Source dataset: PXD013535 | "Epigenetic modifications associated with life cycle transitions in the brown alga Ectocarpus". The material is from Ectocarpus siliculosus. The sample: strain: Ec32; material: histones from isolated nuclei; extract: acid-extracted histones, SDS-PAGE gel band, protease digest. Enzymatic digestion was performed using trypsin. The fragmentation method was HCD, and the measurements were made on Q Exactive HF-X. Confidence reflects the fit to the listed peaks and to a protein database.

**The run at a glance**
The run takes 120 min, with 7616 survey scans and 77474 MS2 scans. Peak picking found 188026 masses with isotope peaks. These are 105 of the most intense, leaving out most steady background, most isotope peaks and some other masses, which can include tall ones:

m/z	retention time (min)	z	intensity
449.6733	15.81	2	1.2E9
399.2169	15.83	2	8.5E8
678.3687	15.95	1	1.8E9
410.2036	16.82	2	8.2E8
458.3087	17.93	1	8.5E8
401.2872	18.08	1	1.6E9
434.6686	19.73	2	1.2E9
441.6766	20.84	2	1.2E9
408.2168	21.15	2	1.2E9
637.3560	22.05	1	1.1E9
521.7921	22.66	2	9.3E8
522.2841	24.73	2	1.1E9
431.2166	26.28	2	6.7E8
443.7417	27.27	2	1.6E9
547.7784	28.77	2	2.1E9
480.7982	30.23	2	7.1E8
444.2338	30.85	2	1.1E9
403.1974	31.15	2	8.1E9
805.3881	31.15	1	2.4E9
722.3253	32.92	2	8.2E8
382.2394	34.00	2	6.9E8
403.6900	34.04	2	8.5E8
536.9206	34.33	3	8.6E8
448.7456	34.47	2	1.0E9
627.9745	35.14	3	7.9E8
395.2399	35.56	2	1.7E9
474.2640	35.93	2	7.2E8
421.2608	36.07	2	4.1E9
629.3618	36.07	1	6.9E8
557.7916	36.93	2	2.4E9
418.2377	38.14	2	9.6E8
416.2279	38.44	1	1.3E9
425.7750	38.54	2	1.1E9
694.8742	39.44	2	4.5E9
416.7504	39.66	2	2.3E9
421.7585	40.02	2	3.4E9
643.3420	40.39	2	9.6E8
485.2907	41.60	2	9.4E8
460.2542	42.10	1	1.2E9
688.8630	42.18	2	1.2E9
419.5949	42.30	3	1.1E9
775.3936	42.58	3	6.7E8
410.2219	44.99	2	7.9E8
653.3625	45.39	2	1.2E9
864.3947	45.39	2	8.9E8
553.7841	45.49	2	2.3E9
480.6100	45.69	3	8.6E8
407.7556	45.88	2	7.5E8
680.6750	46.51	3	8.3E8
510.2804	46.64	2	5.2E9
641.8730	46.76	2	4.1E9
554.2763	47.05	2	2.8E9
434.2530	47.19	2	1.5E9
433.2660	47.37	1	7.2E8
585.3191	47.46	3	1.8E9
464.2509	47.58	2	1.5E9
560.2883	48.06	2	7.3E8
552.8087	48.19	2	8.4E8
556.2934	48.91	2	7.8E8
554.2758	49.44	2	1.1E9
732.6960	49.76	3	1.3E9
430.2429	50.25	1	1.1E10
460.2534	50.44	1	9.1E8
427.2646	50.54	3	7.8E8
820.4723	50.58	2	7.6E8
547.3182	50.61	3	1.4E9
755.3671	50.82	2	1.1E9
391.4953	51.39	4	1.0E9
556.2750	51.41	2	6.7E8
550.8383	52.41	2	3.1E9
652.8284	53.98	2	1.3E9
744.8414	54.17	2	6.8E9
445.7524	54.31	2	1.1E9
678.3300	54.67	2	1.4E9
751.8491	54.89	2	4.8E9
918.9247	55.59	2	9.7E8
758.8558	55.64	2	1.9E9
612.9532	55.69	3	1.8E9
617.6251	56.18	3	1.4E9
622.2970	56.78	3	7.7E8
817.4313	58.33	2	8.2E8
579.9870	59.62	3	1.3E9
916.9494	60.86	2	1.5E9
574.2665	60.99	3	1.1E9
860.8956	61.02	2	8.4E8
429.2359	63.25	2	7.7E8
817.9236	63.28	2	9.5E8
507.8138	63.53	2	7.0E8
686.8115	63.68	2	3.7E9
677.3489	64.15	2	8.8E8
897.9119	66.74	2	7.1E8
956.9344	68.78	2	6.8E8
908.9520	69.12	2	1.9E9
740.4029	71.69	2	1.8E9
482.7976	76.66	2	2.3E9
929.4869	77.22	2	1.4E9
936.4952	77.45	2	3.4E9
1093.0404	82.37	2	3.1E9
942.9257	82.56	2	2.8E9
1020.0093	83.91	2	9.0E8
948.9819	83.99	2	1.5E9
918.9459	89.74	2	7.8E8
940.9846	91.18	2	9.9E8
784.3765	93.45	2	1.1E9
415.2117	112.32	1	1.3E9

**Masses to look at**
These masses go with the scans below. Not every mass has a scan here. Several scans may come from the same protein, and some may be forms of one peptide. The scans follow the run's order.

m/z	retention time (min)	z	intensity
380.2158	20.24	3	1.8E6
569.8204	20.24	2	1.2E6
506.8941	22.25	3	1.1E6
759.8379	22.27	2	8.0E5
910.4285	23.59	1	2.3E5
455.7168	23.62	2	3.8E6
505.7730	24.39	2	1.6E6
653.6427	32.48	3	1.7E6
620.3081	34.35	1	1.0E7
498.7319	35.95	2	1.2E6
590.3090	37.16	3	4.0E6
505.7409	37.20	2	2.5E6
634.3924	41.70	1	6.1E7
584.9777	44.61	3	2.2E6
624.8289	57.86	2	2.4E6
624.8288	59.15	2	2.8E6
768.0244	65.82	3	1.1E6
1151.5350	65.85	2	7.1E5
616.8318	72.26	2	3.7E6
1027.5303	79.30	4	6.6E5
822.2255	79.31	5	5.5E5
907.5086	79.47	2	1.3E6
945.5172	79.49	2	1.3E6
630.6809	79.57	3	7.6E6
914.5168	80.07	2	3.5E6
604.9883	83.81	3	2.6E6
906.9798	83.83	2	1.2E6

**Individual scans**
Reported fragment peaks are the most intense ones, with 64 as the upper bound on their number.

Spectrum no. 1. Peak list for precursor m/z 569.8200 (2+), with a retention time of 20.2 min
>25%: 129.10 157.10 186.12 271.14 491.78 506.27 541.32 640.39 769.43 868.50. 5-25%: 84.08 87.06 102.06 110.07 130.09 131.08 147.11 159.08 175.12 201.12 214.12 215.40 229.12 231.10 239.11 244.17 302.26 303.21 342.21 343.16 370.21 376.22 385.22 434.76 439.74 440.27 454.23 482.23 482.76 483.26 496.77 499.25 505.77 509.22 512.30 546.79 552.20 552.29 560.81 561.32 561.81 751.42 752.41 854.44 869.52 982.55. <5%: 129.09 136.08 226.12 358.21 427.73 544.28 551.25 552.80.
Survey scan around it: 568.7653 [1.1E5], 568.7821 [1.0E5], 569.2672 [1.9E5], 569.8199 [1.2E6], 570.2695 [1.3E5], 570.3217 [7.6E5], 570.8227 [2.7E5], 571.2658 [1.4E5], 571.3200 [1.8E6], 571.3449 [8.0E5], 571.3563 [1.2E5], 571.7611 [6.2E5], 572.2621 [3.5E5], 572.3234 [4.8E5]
Match: GVNVEVTHRK (0.99)
From: Argonaute 1 (AGO1, D7FQK3)
Explained peaks:
147.11: y1
303.21: y2
440.27: y3
541.32: y4
640.39: y5
769.43: y6
385.22: y6^2
868.50: y7
434.76: y7^2
982.55: y8
491.78: y8^2
157.10: b2
271.14: b3
370.21: b4
499.25: b5
496.77: b9^2
130.09: y1-NH3
751.42: y6-H2O
752.41: y6-NH3
376.22: y6-H2O^2
483.26: y8-NH3^2
482.23: b5-NH3
129.10: a2
342.21: a4
186.12: int. VN-CO
201.12: int. VT
214.12: int. VN
229.12: int. VE
239.11: int. TH
343.16: int. NVE
84.08: imm. K-NH3
87.06: imm. N
102.06: imm. E
110.07: imm. H

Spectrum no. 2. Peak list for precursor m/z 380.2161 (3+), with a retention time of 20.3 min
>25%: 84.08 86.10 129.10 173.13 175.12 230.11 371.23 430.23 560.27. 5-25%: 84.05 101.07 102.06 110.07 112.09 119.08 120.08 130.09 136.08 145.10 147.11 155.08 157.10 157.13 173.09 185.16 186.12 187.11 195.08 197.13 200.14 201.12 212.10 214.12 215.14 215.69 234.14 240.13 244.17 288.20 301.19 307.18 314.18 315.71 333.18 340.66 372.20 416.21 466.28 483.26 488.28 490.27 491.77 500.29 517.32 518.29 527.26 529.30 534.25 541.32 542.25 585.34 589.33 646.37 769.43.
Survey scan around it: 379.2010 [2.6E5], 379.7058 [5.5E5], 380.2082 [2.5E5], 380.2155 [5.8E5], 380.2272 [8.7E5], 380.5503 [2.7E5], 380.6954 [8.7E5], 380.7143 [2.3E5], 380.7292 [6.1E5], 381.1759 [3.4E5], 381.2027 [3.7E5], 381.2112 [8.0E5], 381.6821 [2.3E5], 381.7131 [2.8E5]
The same neutral mass as scan 1, in a different charge state and at about the same time. The peaks in common include scan 1's b2, y1, y4, y6 and y8^2.
Match: GVNVEVTHRK (0.90)
From: Argonaute 1 (AGO1, D7FQK3)
Explained peaks:
147.11: y1
541.32: y4
769.43: y6
491.77: y8^2
157.10: b2
130.09: y1-NH3
483.26: y8-NH3^2
129.10: a2
84.05: imm. E-H2O
84.08: imm. K-NH3
102.06: imm. E
110.07: imm. H
112.09: imm. R-NH3

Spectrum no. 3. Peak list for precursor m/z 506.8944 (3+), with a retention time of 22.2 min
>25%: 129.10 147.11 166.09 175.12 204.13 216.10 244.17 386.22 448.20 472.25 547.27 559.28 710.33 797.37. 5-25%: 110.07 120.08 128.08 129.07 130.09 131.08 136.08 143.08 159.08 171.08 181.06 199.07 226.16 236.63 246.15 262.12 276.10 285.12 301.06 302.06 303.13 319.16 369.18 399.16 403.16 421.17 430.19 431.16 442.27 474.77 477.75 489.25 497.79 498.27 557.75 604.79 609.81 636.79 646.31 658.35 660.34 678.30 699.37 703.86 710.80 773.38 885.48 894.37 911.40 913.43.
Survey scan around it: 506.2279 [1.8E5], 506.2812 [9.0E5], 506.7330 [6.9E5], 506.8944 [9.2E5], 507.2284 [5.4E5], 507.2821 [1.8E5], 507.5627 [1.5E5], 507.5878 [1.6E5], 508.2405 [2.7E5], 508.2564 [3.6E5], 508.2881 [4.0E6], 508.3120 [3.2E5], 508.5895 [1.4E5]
Match: VM[Oxidation]GTHGM[Oxidation]DVSPEAR (0.99)
From: Argonaute 1 (AGO1, D7FQK3)
Explained peaks:
175.12: y1
246.15: y2
472.25: y4
236.63: y4^2
559.28: y5
658.35: y6
773.38: y7
557.75: y10^2
636.79: y12^2
431.16: b8^2
604.79: y12-CH4SO^2
110.07: imm. H

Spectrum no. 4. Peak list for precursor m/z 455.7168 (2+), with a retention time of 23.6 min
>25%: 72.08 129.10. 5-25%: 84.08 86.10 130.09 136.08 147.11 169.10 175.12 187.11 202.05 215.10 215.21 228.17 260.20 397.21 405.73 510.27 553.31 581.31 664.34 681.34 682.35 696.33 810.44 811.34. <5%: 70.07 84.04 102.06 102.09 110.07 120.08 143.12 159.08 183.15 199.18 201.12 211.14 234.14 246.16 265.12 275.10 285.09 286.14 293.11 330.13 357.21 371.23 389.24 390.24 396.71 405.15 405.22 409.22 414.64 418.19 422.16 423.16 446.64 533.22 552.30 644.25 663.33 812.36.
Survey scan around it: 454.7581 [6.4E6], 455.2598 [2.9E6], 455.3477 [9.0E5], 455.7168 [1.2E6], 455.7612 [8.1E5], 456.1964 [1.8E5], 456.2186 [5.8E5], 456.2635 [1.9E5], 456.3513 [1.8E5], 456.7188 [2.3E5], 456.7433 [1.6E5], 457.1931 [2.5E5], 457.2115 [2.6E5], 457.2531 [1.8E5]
Match: VDDATYAR (0.99)
From: Argonaute 1 (AGO1, D7FQK3)
Explained peaks:
175.12: y1
246.16: y2
409.22: y3
510.27: y4
581.31: y5
696.33: y6
215.10: b2
330.13: b3
187.11: a2
72.08: imm. V
136.08: imm. Y
Likely also present: VKEYELK/2 at m/z 454.76, with y1 147.11, b2 228.17, y2 260.20, b3 357.21, y3 389.24, y4 552.30, y5 681.34

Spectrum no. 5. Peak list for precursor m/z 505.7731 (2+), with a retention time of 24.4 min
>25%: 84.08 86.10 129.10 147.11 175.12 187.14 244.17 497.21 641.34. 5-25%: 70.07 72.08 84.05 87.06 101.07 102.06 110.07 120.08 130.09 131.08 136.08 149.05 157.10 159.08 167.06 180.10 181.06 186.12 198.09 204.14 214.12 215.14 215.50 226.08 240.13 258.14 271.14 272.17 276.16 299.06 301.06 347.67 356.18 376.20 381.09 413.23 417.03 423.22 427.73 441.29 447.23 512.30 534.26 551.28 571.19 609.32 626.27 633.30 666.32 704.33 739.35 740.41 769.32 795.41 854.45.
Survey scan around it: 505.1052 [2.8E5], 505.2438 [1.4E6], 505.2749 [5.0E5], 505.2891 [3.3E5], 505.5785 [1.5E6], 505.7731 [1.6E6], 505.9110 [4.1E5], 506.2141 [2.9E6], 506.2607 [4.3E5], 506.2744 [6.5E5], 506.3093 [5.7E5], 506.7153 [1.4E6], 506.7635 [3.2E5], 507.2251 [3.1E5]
Relative to scan 1, the neutral mass is about 128.09 Da lighter. Recurring here: scan 1's b2 and b3. Moved by the same mass: that scan's y2 to 175.12 (y1 here), y4 to 413.23 (y3 here), y5 to 512.30 (y4 here), y6 to 641.34 (y5 here), y7 to 740.41 (y6 here).
Match: GVNVEVTHR (0.99)
From: Argonaute 1 (AGO1, D7FQK3)
Explained peaks:
175.12: y1
413.23: y3
512.30: y4
641.34: y5
740.41: y6
854.45: y7
427.73: y7^2
157.10: b2
271.14: b3
129.10: a2
72.08: imm. V
84.05: imm. E-H2O
87.06: imm. N
102.06: imm. E
110.07: imm. H
Likely also present: LTHC[Carbamidomethyl]NIAAEGASNR/3 at m/z 505.24, with b2 215.14, y3 376.20, y4 447.23, b5 626.27, y6 633.30, y7 704.33, b6 739.35

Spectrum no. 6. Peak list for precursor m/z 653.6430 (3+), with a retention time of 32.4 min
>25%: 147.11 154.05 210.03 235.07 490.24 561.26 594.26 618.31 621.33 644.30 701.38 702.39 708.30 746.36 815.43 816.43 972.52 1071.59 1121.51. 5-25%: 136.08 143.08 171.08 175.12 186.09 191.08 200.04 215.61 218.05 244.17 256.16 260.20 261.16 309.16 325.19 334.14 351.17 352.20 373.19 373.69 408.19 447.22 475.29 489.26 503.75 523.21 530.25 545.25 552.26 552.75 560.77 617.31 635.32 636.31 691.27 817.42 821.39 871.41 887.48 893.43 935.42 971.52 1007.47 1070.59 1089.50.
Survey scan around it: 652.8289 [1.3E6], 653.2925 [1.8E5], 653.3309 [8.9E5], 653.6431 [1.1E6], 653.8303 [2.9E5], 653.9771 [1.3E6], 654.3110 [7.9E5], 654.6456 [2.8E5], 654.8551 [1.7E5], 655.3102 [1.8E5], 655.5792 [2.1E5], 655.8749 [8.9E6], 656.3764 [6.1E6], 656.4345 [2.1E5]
Match: QGAIHQQFNNINADM[Oxidation]NK (0.99)
From: Argonaute 1 (AGO1, D7FQK3)
Explained peaks:
147.11: y1
261.16: y2
408.19: y3
523.21: y4
594.26: y5
708.30: y6
821.39: y7
935.42: y8
186.09: b2
635.32: b6
530.25: y5-CH4SO
644.30: y6-CH4SO
691.27: y6-NH3
352.20: b4-H2O
489.26: b5-H2O
490.24: b5-NH3
617.31: b6-H2O
618.31: b6-NH3
309.16: b6-H2O^2
746.36: b7-NH3
373.19: b7-H2O^2
373.69: b7-NH3^2
893.43: b8-NH3
447.22: b8-NH3^2
1007.47: b9-NH3
503.75: b9-H2O^2
1121.51: b10-NH3
560.77: b10-H2O^2
561.26: b10-NH3^2

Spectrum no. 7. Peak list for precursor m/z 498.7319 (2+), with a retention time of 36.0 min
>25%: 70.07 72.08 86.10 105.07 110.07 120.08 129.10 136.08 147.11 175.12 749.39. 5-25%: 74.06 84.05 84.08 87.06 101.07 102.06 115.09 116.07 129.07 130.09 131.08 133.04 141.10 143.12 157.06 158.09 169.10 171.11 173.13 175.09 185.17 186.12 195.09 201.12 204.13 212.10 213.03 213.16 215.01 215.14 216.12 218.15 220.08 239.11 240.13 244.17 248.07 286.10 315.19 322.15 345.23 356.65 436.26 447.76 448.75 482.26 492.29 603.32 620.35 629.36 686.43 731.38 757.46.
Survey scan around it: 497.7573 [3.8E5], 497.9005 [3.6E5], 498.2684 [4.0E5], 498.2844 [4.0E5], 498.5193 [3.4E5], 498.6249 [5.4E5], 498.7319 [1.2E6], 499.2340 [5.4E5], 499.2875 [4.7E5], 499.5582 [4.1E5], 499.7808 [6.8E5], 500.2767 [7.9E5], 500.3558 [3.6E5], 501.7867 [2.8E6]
Match: SC[Carbamidomethyl]EQFGIR (0.99)
From: Argonaute 1 (AGO1, D7FQK3)
Explained peaks:
175.12: y1
345.23: y3
492.29: y4
620.35: y5
749.39: y6
248.07: b2
158.09: y1-NH3
603.32: y5-NH3
731.38: y6-H2O
220.08: a2
84.05: imm. E-H2O
86.10: imm. L/I
101.07: imm. Q
102.06: imm. E
120.08: imm. F
133.04: imm. C(cam)

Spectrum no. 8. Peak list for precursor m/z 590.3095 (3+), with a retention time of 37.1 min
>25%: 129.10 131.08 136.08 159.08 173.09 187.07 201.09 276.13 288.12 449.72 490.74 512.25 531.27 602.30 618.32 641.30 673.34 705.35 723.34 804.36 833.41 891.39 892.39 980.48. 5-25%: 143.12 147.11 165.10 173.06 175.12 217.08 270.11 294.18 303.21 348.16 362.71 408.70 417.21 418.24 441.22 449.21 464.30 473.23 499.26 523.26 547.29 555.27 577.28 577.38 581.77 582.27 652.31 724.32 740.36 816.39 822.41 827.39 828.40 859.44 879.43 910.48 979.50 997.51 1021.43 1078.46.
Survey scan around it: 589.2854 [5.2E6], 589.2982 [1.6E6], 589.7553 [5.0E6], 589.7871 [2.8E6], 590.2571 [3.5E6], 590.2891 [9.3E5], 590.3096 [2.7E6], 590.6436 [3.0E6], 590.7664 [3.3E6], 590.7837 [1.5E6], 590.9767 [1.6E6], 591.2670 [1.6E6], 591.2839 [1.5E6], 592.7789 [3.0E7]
Match: RPPILM[Oxidation]ADSVAANNQR (0.99)
From: Argonaute 1 (AGO1, D7FQK3)
Explained peaks:
175.12: y1
531.27: y4
602.30: y5
673.34: y6
859.44: y8
464.30: b4
577.38: b5
362.71: b6^2
910.48: b8
997.51: b9
499.26: b9^2
979.50: b9-H2O
980.48: b9-NH3
490.74: b9-NH3^2
Likely also present: TGESYEAM[Oxidation]FK/2 at m/z 589.76, with y1 147.11, b2 159.08, b3 288.12, y2 294.18, y3 441.22, y4 512.25, y5 641.30, y6 804.36, y7 891.39

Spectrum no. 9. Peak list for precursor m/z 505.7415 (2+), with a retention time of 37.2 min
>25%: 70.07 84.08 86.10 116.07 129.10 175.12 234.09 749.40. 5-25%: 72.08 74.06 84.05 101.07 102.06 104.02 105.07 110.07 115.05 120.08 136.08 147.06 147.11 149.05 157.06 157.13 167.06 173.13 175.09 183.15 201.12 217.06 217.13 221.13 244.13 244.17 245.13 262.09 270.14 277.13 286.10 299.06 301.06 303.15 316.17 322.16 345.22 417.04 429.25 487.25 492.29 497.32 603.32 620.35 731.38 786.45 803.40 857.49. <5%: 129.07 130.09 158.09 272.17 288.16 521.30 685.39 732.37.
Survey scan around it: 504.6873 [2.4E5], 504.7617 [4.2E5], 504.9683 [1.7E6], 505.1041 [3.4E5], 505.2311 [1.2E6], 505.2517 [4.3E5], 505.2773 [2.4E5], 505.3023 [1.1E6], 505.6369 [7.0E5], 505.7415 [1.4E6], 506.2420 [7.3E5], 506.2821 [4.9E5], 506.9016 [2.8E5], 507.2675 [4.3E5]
Against scan 7, this peptide measures about 14.02 Da heavier. The peaks in common include scan 7's y1, y3, y4, y5 and y6. Shifted by that mass: that scan's b2 to 262.09.
Match: SC[Propionamide]EQFGIR (0.75) / something unlisted (0.25)
From: Argonaute 1 (AGO1, D7FQK3), if the peptide is right
Explained peaks:
175.12: y1
345.22: y3
492.29: y4
620.35: y5
749.40: y6
262.09: b2
158.09: y1-NH3
603.32: y5-NH3
731.38: y6-H2O
732.37: y6-NH3
234.09: a2
84.05: imm. E-H2O
86.10: imm. L/I
101.07: imm. Q
102.06: imm. E
120.08: imm. F

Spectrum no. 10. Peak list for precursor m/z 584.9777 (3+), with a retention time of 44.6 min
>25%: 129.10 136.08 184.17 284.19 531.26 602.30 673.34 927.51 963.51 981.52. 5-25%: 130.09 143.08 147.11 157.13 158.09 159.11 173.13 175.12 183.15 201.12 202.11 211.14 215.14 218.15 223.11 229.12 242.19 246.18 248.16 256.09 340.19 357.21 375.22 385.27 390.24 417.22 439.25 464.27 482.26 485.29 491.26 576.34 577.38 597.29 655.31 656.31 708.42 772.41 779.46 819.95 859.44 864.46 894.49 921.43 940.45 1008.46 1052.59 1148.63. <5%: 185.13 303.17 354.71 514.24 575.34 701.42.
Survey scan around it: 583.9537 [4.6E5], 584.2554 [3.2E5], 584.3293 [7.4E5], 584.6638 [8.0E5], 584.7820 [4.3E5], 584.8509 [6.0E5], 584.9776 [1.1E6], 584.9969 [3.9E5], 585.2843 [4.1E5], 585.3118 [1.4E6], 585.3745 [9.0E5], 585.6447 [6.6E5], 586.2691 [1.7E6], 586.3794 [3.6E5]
Compared with scan 8, this peptide measures about 16.00 Da lighter. Recurring here: scan 8's b5, y1, y4, y5, y6 and y8. Shifted by that mass, divided by the ion's charge: that scan's b6^2 to 354.71, b8 to 894.49, b9 to 981.52, b9^2 to 491.26.
Match: RPPILMADSVAANNQR (0.99)
From: Argonaute 1 (AGO1, D7FQK3)
Explained peaks:
175.12: y1
303.17: y2
417.22: y3
531.26: y4
602.30: y5
673.34: y6
772.41: y7
859.44: y8
577.38: b5
708.42: b6
354.71: b6^2
779.46: b7
390.24: b7^2
894.49: b8
981.52: b9
491.26: b9^2
158.09: y1-NH3
514.24: y4-NH3
656.31: y6-NH3
963.51: b9-H2O
482.26: b9-H2O^2
143.08: int. AA
183.15: int. PI-CO
211.14: int. PI

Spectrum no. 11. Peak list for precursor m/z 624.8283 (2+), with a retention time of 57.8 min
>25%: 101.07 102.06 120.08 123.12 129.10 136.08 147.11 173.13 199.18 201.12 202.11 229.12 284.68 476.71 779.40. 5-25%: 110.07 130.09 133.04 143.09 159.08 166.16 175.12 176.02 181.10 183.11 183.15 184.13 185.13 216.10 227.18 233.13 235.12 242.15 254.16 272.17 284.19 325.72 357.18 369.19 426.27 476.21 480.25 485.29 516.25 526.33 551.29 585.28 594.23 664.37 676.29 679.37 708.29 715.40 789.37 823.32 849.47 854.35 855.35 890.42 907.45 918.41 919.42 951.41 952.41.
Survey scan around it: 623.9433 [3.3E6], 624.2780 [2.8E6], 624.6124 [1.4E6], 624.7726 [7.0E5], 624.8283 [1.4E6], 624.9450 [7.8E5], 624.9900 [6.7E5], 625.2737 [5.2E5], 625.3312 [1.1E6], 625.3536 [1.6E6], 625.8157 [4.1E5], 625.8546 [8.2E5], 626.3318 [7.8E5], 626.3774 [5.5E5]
Match: EVIQDLASM[Oxidation]VK (0.99)
From: Argonaute 1 (AGO1, D7FQK3)
Explained peaks:
147.11: y1
480.25: y4
551.29: y5
664.37: y6
779.40: y7
907.45: y8
229.12: b2
129.10: y1-H2O
130.09: y1-NH3
715.40: y7-CH4SO
890.42: y8-NH3
102.06: a1
201.12: a2
357.18: int. IQD
101.07: imm. Q

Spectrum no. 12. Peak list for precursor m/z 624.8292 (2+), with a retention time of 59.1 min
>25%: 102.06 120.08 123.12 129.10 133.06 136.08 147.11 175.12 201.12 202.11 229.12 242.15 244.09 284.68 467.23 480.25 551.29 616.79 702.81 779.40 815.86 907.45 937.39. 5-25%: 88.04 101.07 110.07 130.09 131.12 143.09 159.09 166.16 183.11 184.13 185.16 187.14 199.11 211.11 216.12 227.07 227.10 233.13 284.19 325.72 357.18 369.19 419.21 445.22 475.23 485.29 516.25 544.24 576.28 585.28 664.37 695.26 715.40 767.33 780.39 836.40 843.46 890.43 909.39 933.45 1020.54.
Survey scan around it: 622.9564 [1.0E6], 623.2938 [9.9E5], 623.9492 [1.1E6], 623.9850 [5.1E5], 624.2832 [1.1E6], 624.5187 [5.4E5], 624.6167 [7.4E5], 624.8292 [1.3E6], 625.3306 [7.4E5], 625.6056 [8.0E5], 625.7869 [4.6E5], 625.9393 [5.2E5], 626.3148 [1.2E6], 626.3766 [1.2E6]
The same precursor as scan 11. The peaks in common include that scan's b2, y1, y4, y5, y6, y7 and y8.
Match: EVIQDLASM[Oxidation]VK (0.99)
From: Argonaute 1 (AGO1, D7FQK3)
Explained peaks:
147.11: y1
480.25: y4
551.29: y5
664.37: y6
779.40: y7
907.45: y8
1020.54: y9
229.12: b2
585.28: b5
129.10: y1-H2O
130.09: y1-NH3
715.40: y7-CH4SO
843.46: y8-CH4SO
890.43: y8-NH3
445.22: y8-H2O^2
211.11: b2-H2O
102.06: a1
201.12: a2
357.18: int. IQD
88.04: imm. D
101.07: imm. Q

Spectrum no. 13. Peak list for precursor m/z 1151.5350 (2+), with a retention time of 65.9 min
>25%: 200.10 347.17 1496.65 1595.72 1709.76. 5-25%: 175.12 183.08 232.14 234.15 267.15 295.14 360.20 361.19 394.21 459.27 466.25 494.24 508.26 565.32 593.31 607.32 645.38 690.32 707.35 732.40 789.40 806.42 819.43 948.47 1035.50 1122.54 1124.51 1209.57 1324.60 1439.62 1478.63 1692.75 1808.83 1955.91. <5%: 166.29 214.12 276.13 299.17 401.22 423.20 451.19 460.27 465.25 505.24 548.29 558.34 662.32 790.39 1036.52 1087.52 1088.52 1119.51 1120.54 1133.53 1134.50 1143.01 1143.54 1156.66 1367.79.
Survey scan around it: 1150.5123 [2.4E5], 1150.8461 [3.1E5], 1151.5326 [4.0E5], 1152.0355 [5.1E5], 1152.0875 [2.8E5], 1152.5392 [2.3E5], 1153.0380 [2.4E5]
Match: AQFFVNVGDDSSSESSSVVQGR (0.99)
From: Argonaute 1 (AGO1, D7FQK3)
Explained peaks:
175.12: y1
232.14: y2
360.20: y3
459.27: y4
558.34: y5
732.40: y7
819.43: y8
948.47: y9
1035.50: y10
1122.54: y11
1209.57: y12
1324.60: y13
1439.62: y14
1496.65: y15
1595.72: y16
1709.76: y17
1808.83: y18
1955.91: y19
200.10: b2
347.17: b3
494.24: b4
593.31: b5
707.35: b6
806.42: b7
1478.63: y15-H2O
1692.75: y17-NH3
183.08: b2-NH3
690.32: b6-NH3
789.40: b7-NH3
466.25: a4
565.32: a5
1143.01: precursor-NH3^2
214.12: int. VN
267.15: int. FF-CO
276.13: int. QF
295.14: int. FF
394.21: int. FFV
423.20: int. QFF
508.26: int. FFVN

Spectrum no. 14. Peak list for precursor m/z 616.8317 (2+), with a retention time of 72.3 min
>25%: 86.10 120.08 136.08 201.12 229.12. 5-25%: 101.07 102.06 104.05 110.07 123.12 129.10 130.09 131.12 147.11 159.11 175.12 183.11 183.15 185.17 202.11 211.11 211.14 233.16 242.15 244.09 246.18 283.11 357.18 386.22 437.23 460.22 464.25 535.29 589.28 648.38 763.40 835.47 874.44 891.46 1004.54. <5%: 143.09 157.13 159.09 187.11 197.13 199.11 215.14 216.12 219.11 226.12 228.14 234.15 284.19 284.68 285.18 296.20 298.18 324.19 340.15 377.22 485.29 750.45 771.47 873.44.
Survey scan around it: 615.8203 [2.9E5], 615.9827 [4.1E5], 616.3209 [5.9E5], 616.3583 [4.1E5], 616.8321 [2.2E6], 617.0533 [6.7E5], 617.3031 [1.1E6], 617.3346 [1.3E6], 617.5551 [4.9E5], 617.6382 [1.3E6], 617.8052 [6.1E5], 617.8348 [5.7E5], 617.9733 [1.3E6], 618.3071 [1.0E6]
Compared with scan 11, the neutral mass is about 15.99 Da lighter. Recurring here: scan 11's b2 and y1. Shifted by that mass: that scan's y4 to 464.25, y5 to 535.29, y6 to 648.38, y7 to 763.40, y8 to 891.46.
Match: EVIQDLASMVK (0.99)
From: Argonaute 1 (AGO1, D7FQK3)
Explained peaks:
147.11: y1
246.18: y2
377.22: y3
464.25: y4
535.29: y5
648.38: y6
763.40: y7
891.46: y8
1004.54: y9
229.12: b2
129.10: y1-H2O
130.09: y1-NH3
873.44: y8-H2O
874.44: y8-NH3
437.23: y8-H2O^2
211.11: b2-H2O
102.06: a1
201.12: a2
242.15: int. IQ
244.09: int. QD
357.18: int. IQD
86.10: imm. L/I
101.07: imm. Q
104.05: imm. M

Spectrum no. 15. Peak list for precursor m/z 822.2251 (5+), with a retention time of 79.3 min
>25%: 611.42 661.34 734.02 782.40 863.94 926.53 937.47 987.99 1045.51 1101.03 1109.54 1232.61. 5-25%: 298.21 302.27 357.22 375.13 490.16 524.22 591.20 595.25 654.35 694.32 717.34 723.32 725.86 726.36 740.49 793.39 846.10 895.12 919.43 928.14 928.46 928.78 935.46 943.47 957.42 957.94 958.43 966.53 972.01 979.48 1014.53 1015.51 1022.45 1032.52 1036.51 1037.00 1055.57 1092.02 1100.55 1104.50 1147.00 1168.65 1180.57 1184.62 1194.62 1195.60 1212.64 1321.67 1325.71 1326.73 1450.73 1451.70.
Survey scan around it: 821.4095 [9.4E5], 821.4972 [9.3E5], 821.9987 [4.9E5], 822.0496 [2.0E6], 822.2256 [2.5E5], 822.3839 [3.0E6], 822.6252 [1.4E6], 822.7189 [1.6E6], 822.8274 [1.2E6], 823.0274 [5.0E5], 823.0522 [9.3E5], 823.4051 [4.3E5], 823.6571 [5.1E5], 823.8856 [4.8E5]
Match: DKLPFVQDAPTIVFGADVNHPGAGNVSKPSIAAVVASM[Oxidation]DR (0.90)
From: Argonaute 1 (AGO1, D7FQK3)
Explained peaks:
524.22: y4
595.25: y5
694.32: y6
793.39: y7
935.46: y9
1232.61: y12
972.01: y20^2
846.10: y26^3
895.12: y27^3
928.14: y28^3
357.22: b3
943.47: b8
1014.53: b9
1212.64: b11
1325.71: b12
1195.60: b23^2
1194.62: b11-H2O
654.35: b12-H2O^2
1321.67: b26-H2O^2
1326.73: b12 iso1
Likely also present: DMQDTFYIEHEEGEEPLLLR/3 at m/z 822.05, with b3 375.13, b4 490.16, b5 591.20, y5 611.42, y8 926.53, y9 1055.57, y10 1184.62, y12 1450.73

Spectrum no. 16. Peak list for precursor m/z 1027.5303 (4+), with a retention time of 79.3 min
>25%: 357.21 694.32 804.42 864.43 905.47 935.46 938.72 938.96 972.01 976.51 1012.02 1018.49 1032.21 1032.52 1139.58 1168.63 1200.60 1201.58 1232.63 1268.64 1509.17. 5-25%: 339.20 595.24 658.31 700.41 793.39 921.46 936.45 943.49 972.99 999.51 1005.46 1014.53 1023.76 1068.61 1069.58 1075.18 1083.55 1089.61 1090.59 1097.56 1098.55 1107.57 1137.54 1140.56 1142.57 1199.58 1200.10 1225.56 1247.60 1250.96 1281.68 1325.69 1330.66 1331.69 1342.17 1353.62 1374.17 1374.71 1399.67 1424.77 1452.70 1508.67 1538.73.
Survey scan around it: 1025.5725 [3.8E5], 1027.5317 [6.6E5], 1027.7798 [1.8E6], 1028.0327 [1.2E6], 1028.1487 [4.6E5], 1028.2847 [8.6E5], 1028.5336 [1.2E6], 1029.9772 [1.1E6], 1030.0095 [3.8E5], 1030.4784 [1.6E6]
The same neutral mass as scan 15, in a different charge state and at about the same time. Shared peaks include that scan's b9, b12, y5, y6, y7, y9, y12 and y20^2.
Match: DKLPFVQDAPTIVFGADVNHPGAGNVSKPSIAAVVASM[Oxidation]DR (0.90)
From: Argonaute 1 (AGO1, D7FQK3)
Explained peaks:
595.24: y5
694.32: y6
793.39: y7
864.43: y8
935.46: y9
1232.63: y12
972.01: y20^2
1097.56: y22^2
1268.64: y26^2
1342.17: y27^2
999.51: y30^3
1250.96: y37^3
357.21: b3
700.41: b6
943.49: b8
1014.53: b9
1325.69: b12
1424.77: b13
1330.66: b26^2
1374.17: b27^2
1168.63: y12-CH4SO
339.20: b3-H2O

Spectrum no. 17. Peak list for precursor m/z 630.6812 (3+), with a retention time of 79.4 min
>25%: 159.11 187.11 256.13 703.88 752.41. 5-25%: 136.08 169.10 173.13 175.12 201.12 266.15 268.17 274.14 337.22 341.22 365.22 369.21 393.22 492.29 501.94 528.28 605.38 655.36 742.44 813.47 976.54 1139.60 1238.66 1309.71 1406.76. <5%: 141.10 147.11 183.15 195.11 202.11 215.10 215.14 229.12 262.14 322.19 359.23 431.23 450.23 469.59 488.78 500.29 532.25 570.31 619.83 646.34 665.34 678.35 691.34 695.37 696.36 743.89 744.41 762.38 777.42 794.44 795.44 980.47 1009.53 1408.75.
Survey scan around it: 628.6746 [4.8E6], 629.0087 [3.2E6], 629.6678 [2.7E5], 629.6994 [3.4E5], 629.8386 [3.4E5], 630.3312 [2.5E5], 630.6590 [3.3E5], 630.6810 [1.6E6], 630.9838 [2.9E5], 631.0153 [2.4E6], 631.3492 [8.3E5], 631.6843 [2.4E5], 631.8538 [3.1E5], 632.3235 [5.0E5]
Match: SVSIPPAVYYAHLVAFR (0.99)
From: Argonaute 1 (AGO1, D7FQK3)
Explained peaks:
175.12: y1
322.19: y2
393.22: y3
492.29: y4
605.38: y5
742.44: y6
813.47: y7
976.54: y8
488.78: y8^2
1139.60: y9
570.31: y9^2
1238.66: y10
619.83: y10^2
1309.71: y11
655.36: y11^2
1406.76: y12
703.88: y12^2
752.41: y13^2
187.11: b2
274.14: b3
695.37: y12-NH3^2
743.89: y13-NH3^2
169.10: b2-H2O
256.13: b3-H2O
369.21: b4-H2O
159.11: a2
173.13: int. SI-CO
195.11: int. PP
201.12: int. SI
266.15: int. PPA
268.17: int. PAV
365.22: int. PPAV
431.23: int. PAVY
528.28: int. PPAVY
691.34: int. PPAVYY
136.08: imm. Y

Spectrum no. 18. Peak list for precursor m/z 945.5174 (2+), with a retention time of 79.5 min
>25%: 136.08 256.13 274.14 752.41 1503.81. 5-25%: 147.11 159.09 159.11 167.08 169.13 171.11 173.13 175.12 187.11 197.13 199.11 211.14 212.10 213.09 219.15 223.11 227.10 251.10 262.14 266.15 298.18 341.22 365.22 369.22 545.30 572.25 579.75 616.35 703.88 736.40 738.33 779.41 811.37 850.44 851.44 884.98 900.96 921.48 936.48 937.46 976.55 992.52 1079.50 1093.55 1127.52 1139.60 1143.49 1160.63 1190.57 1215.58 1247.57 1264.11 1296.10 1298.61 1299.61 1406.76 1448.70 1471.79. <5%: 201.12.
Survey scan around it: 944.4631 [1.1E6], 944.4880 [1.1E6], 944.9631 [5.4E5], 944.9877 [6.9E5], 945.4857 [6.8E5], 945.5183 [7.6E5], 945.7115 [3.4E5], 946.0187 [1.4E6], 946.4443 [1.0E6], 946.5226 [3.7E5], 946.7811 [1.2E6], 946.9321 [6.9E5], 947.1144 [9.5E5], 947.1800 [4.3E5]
The same neutral mass as scan 17, in a different charge state and at about the same time. Shared peaks include scan 17's b2, b3, y1, y9, y12, y12^2 and y13^2.
Match: SVSIPPAVYYAHLVAFR (0.90)
From: Argonaute 1 (AGO1, D7FQK3)
Explained peaks:
175.12: y1
1139.60: y9
1406.76: y12
703.88: y12^2
1503.81: y13
752.41: y13^2
187.11: b2
274.14: b3
256.13: b3-H2O
369.22: b4-H2O
159.11: a2
171.11: int. AV
173.13: int. SI-CO
201.12: int. SI
211.14: int. IP
266.15: int. PPA
298.18: int. SIP
365.22: int. PPAV
136.08: imm. Y
Likely also present: VFPNMDVM[Oxidation]RPADPEETAAAYAAALDR/3 at m/z 946.45, with y5 545.30, y6 616.35, y7 779.41, y8 850.44, y9 921.48, y10 992.52, y14 1448.70

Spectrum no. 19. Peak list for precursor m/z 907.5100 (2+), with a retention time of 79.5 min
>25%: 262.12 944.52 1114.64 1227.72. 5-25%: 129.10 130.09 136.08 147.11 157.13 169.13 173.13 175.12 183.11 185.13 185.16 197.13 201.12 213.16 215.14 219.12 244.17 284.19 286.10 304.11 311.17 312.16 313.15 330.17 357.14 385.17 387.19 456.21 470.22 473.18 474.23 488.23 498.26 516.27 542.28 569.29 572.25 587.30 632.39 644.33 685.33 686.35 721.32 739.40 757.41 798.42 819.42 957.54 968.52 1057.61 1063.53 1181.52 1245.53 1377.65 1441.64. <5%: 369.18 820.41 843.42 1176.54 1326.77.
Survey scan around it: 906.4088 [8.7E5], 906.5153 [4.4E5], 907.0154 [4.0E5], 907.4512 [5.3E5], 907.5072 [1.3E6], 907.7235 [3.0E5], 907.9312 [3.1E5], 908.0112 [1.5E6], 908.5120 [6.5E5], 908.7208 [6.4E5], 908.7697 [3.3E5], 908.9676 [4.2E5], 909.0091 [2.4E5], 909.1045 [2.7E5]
Match: LASDTVLGIPSQC[Carbamidomethyl]VLLK (0.99)
From: Argonaute 1 (AGO1, D7FQK3)
Explained peaks:
147.11: y1
632.39: y5
944.52: y8
1057.61: y9
1114.64: y10
1227.72: y11
1326.77: y12
185.13: b2
387.19: b4
488.23: b5
587.30: b6
757.41: b8
129.10: y1-H2O
130.09: y1-NH3
369.18: b4-H2O
470.22: b5-H2O
569.29: b6-H2O
739.40: b8-H2O
157.13: a2
244.17: a3
173.13: int. TV-CO
183.11: int. TV-H2O
185.16: int. VL-CO
201.12: int. TV
213.16: int. VL
284.19: int. LGI
286.10: int. SDT-H2O
304.11: int. SDT
313.15: int. PSQ
473.18: int. PSQC[Carbamidomethyl]
572.25: int. PSQC[Carbamidomethyl]V
685.33: int. PSQC[Carbamidomethyl]VL

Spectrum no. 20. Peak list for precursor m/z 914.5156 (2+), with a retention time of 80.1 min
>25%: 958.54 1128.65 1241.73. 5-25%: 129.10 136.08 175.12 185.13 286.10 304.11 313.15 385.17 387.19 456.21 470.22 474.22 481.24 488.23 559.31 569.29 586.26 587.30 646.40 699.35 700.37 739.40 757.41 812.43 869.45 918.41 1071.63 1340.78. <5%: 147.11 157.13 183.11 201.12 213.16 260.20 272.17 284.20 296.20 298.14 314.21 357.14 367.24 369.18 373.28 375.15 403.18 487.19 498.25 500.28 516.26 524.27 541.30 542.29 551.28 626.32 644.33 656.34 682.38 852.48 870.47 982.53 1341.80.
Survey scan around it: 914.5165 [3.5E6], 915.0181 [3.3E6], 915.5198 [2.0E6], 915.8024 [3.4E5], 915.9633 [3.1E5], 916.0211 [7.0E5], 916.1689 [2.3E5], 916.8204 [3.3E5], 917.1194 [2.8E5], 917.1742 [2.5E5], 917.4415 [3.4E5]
Against scan 19, this peptide measures about 14.01 Da heavier. Recurring here: scan 19's b2, b4, b5, b6, b8 and y1. Moved by the same mass: that scan's y5 to 646.40, y8 to 958.54, y9 to 1071.63, y10 to 1128.65, y11 to 1241.73.
Match: LASDTVLGIPSQC[Propionamide]VLLK (0.70) / something unlisted (0.30)
From: Argonaute 1 (AGO1, D7FQK3), if the peptide is right
Explained peaks:
147.11: y1
260.20: y2
373.28: y3
646.40: y5
958.54: y8
1071.63: y9
1128.65: y10
1241.73: y11
185.13: b2
387.19: b4
488.23: b5
587.30: b6
757.41: b8
129.10: y1-H2O
369.18: b4-H2O
470.22: b5-H2O
569.29: b6-H2O
682.38: b7-H2O
739.40: b8-H2O
852.48: b9-H2O
157.13: a2
559.31: a6
183.11: int. TV-H2O
201.12: int. TV
213.16: int. VL
284.20: int. LGI
286.10: int. SDT-H2O
296.20: int. TVL-H2O
304.11: int. SDT
313.15: int. PSQ
314.21: int. TVL
375.15: int. ASDT
403.18: int. SDTV
487.19: int. PSQC[Propionamide]
586.26: int. PSQC[Propionamide]V
699.35: int. PSQC[Propionamide]VL

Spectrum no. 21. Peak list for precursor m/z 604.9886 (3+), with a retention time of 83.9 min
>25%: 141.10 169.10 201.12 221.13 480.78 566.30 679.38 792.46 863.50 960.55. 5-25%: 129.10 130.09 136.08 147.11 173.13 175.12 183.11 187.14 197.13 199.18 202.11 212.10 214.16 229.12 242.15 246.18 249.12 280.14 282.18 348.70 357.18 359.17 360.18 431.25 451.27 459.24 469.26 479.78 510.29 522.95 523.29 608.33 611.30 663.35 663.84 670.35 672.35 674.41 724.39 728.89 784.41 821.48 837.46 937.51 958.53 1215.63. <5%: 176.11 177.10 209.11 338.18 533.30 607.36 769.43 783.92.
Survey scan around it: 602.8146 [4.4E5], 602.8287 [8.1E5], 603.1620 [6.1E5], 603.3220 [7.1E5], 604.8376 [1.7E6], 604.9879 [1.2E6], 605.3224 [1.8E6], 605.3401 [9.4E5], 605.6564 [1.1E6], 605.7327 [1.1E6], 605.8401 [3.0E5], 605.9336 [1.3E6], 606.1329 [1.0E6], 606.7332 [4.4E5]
Match: DLQLQGAEHFVSELVK (0.99)
From: Argonaute 1 (AGO1, D7FQK3)
Explained peaks:
147.11: y1
246.18: y2
674.41: y6
821.48: y7
958.53: y8
479.78: y8^2
1215.63: y11
608.33: y11^2
672.35: y12^2
728.89: y13^2
229.12: b2
357.18: b3
129.10: y1-H2O
130.09: y1-NH3
663.35: y12-H2O^2
663.84: y12-NH3^2
783.92: y14-H2O^2
784.41: y14-NH3^2
611.30: b11-NH3^2
201.12: a2
Likely also present: TFPALLDLYR/2 at m/z 604.84, with y1 175.12, b2 249.12, y2 338.18, y3 451.27, y4 566.30, y5 679.38, y6 792.46, y7 863.50, y8 960.55

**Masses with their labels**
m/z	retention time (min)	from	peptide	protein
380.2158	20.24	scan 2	GVNVEVTHRK	AGO1
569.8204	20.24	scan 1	GVNVEVTHRK	AGO1
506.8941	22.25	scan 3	VM[Oxidation]GTHGM[Oxidation]DVSPEAR	AGO1
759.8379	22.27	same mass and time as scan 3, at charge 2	VM[Oxidation]GTHGM[Oxidation]DVSPEAR	AGO1
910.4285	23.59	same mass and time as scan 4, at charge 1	VDDATYAR	AGO1
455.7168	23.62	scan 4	VDDATYAR	AGO1
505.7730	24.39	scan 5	GVNVEVTHR	AGO1
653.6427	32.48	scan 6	QGAIHQQFNNINADM[Oxidation]NK	AGO1
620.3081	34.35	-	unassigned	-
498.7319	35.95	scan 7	SC[Carbamidomethyl]EQFGIR	AGO1
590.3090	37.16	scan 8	RPPILM[Oxidation]ADSVAANNQR	AGO1
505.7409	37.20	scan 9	SC[Propionamide]EQFGIR (uncertain)	AGO1, if the peptide is right
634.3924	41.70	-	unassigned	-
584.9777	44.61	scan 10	RPPILMADSVAANNQR	AGO1
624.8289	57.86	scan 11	EVIQDLASM[Oxidation]VK	AGO1
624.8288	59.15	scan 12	EVIQDLASM[Oxidation]VK	AGO1
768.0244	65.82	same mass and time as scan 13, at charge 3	AQFFVNVGDDSSSESSSVVQGR	AGO1
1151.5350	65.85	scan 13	AQFFVNVGDDSSSESSSVVQGR	AGO1
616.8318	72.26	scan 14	EVIQDLASMVK	AGO1
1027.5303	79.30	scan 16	DKLPFVQDAPTIVFGADVNHPGAGNVSKPSIAAVVASM[Oxidation]DR	AGO1
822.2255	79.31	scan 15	DKLPFVQDAPTIVFGADVNHPGAGNVSKPSIAAVVASM[Oxidation]DR	AGO1
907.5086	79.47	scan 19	LASDTVLGIPSQC[Carbamidomethyl]VLLK	AGO1
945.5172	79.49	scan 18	SVSIPPAVYYAHLVAFR	AGO1
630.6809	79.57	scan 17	SVSIPPAVYYAHLVAFR	AGO1
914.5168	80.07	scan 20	LASDTVLGIPSQC[Propionamide]VLLK (uncertain)	AGO1, if the peptide is right
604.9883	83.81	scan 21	DLQLQGAEHFVSELVK	AGO1
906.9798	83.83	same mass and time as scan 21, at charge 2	DLQLQGAEHFVSELVK	AGO1

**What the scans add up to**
- Scans 1, 2, 3, 4, 5, 6, 7, 8, 10, 11, 12, 13, 14, 15, 16, 17, 18, 19 and 21: 13 peptides of Argonaute 1 (AGO1, D7FQK3). These scans cover residues 358-367, 464-488, 550-603, 641-657, 687-726, 743-753 and 901-939 of its 966 residues. Scans 9 and 20 may belong here too.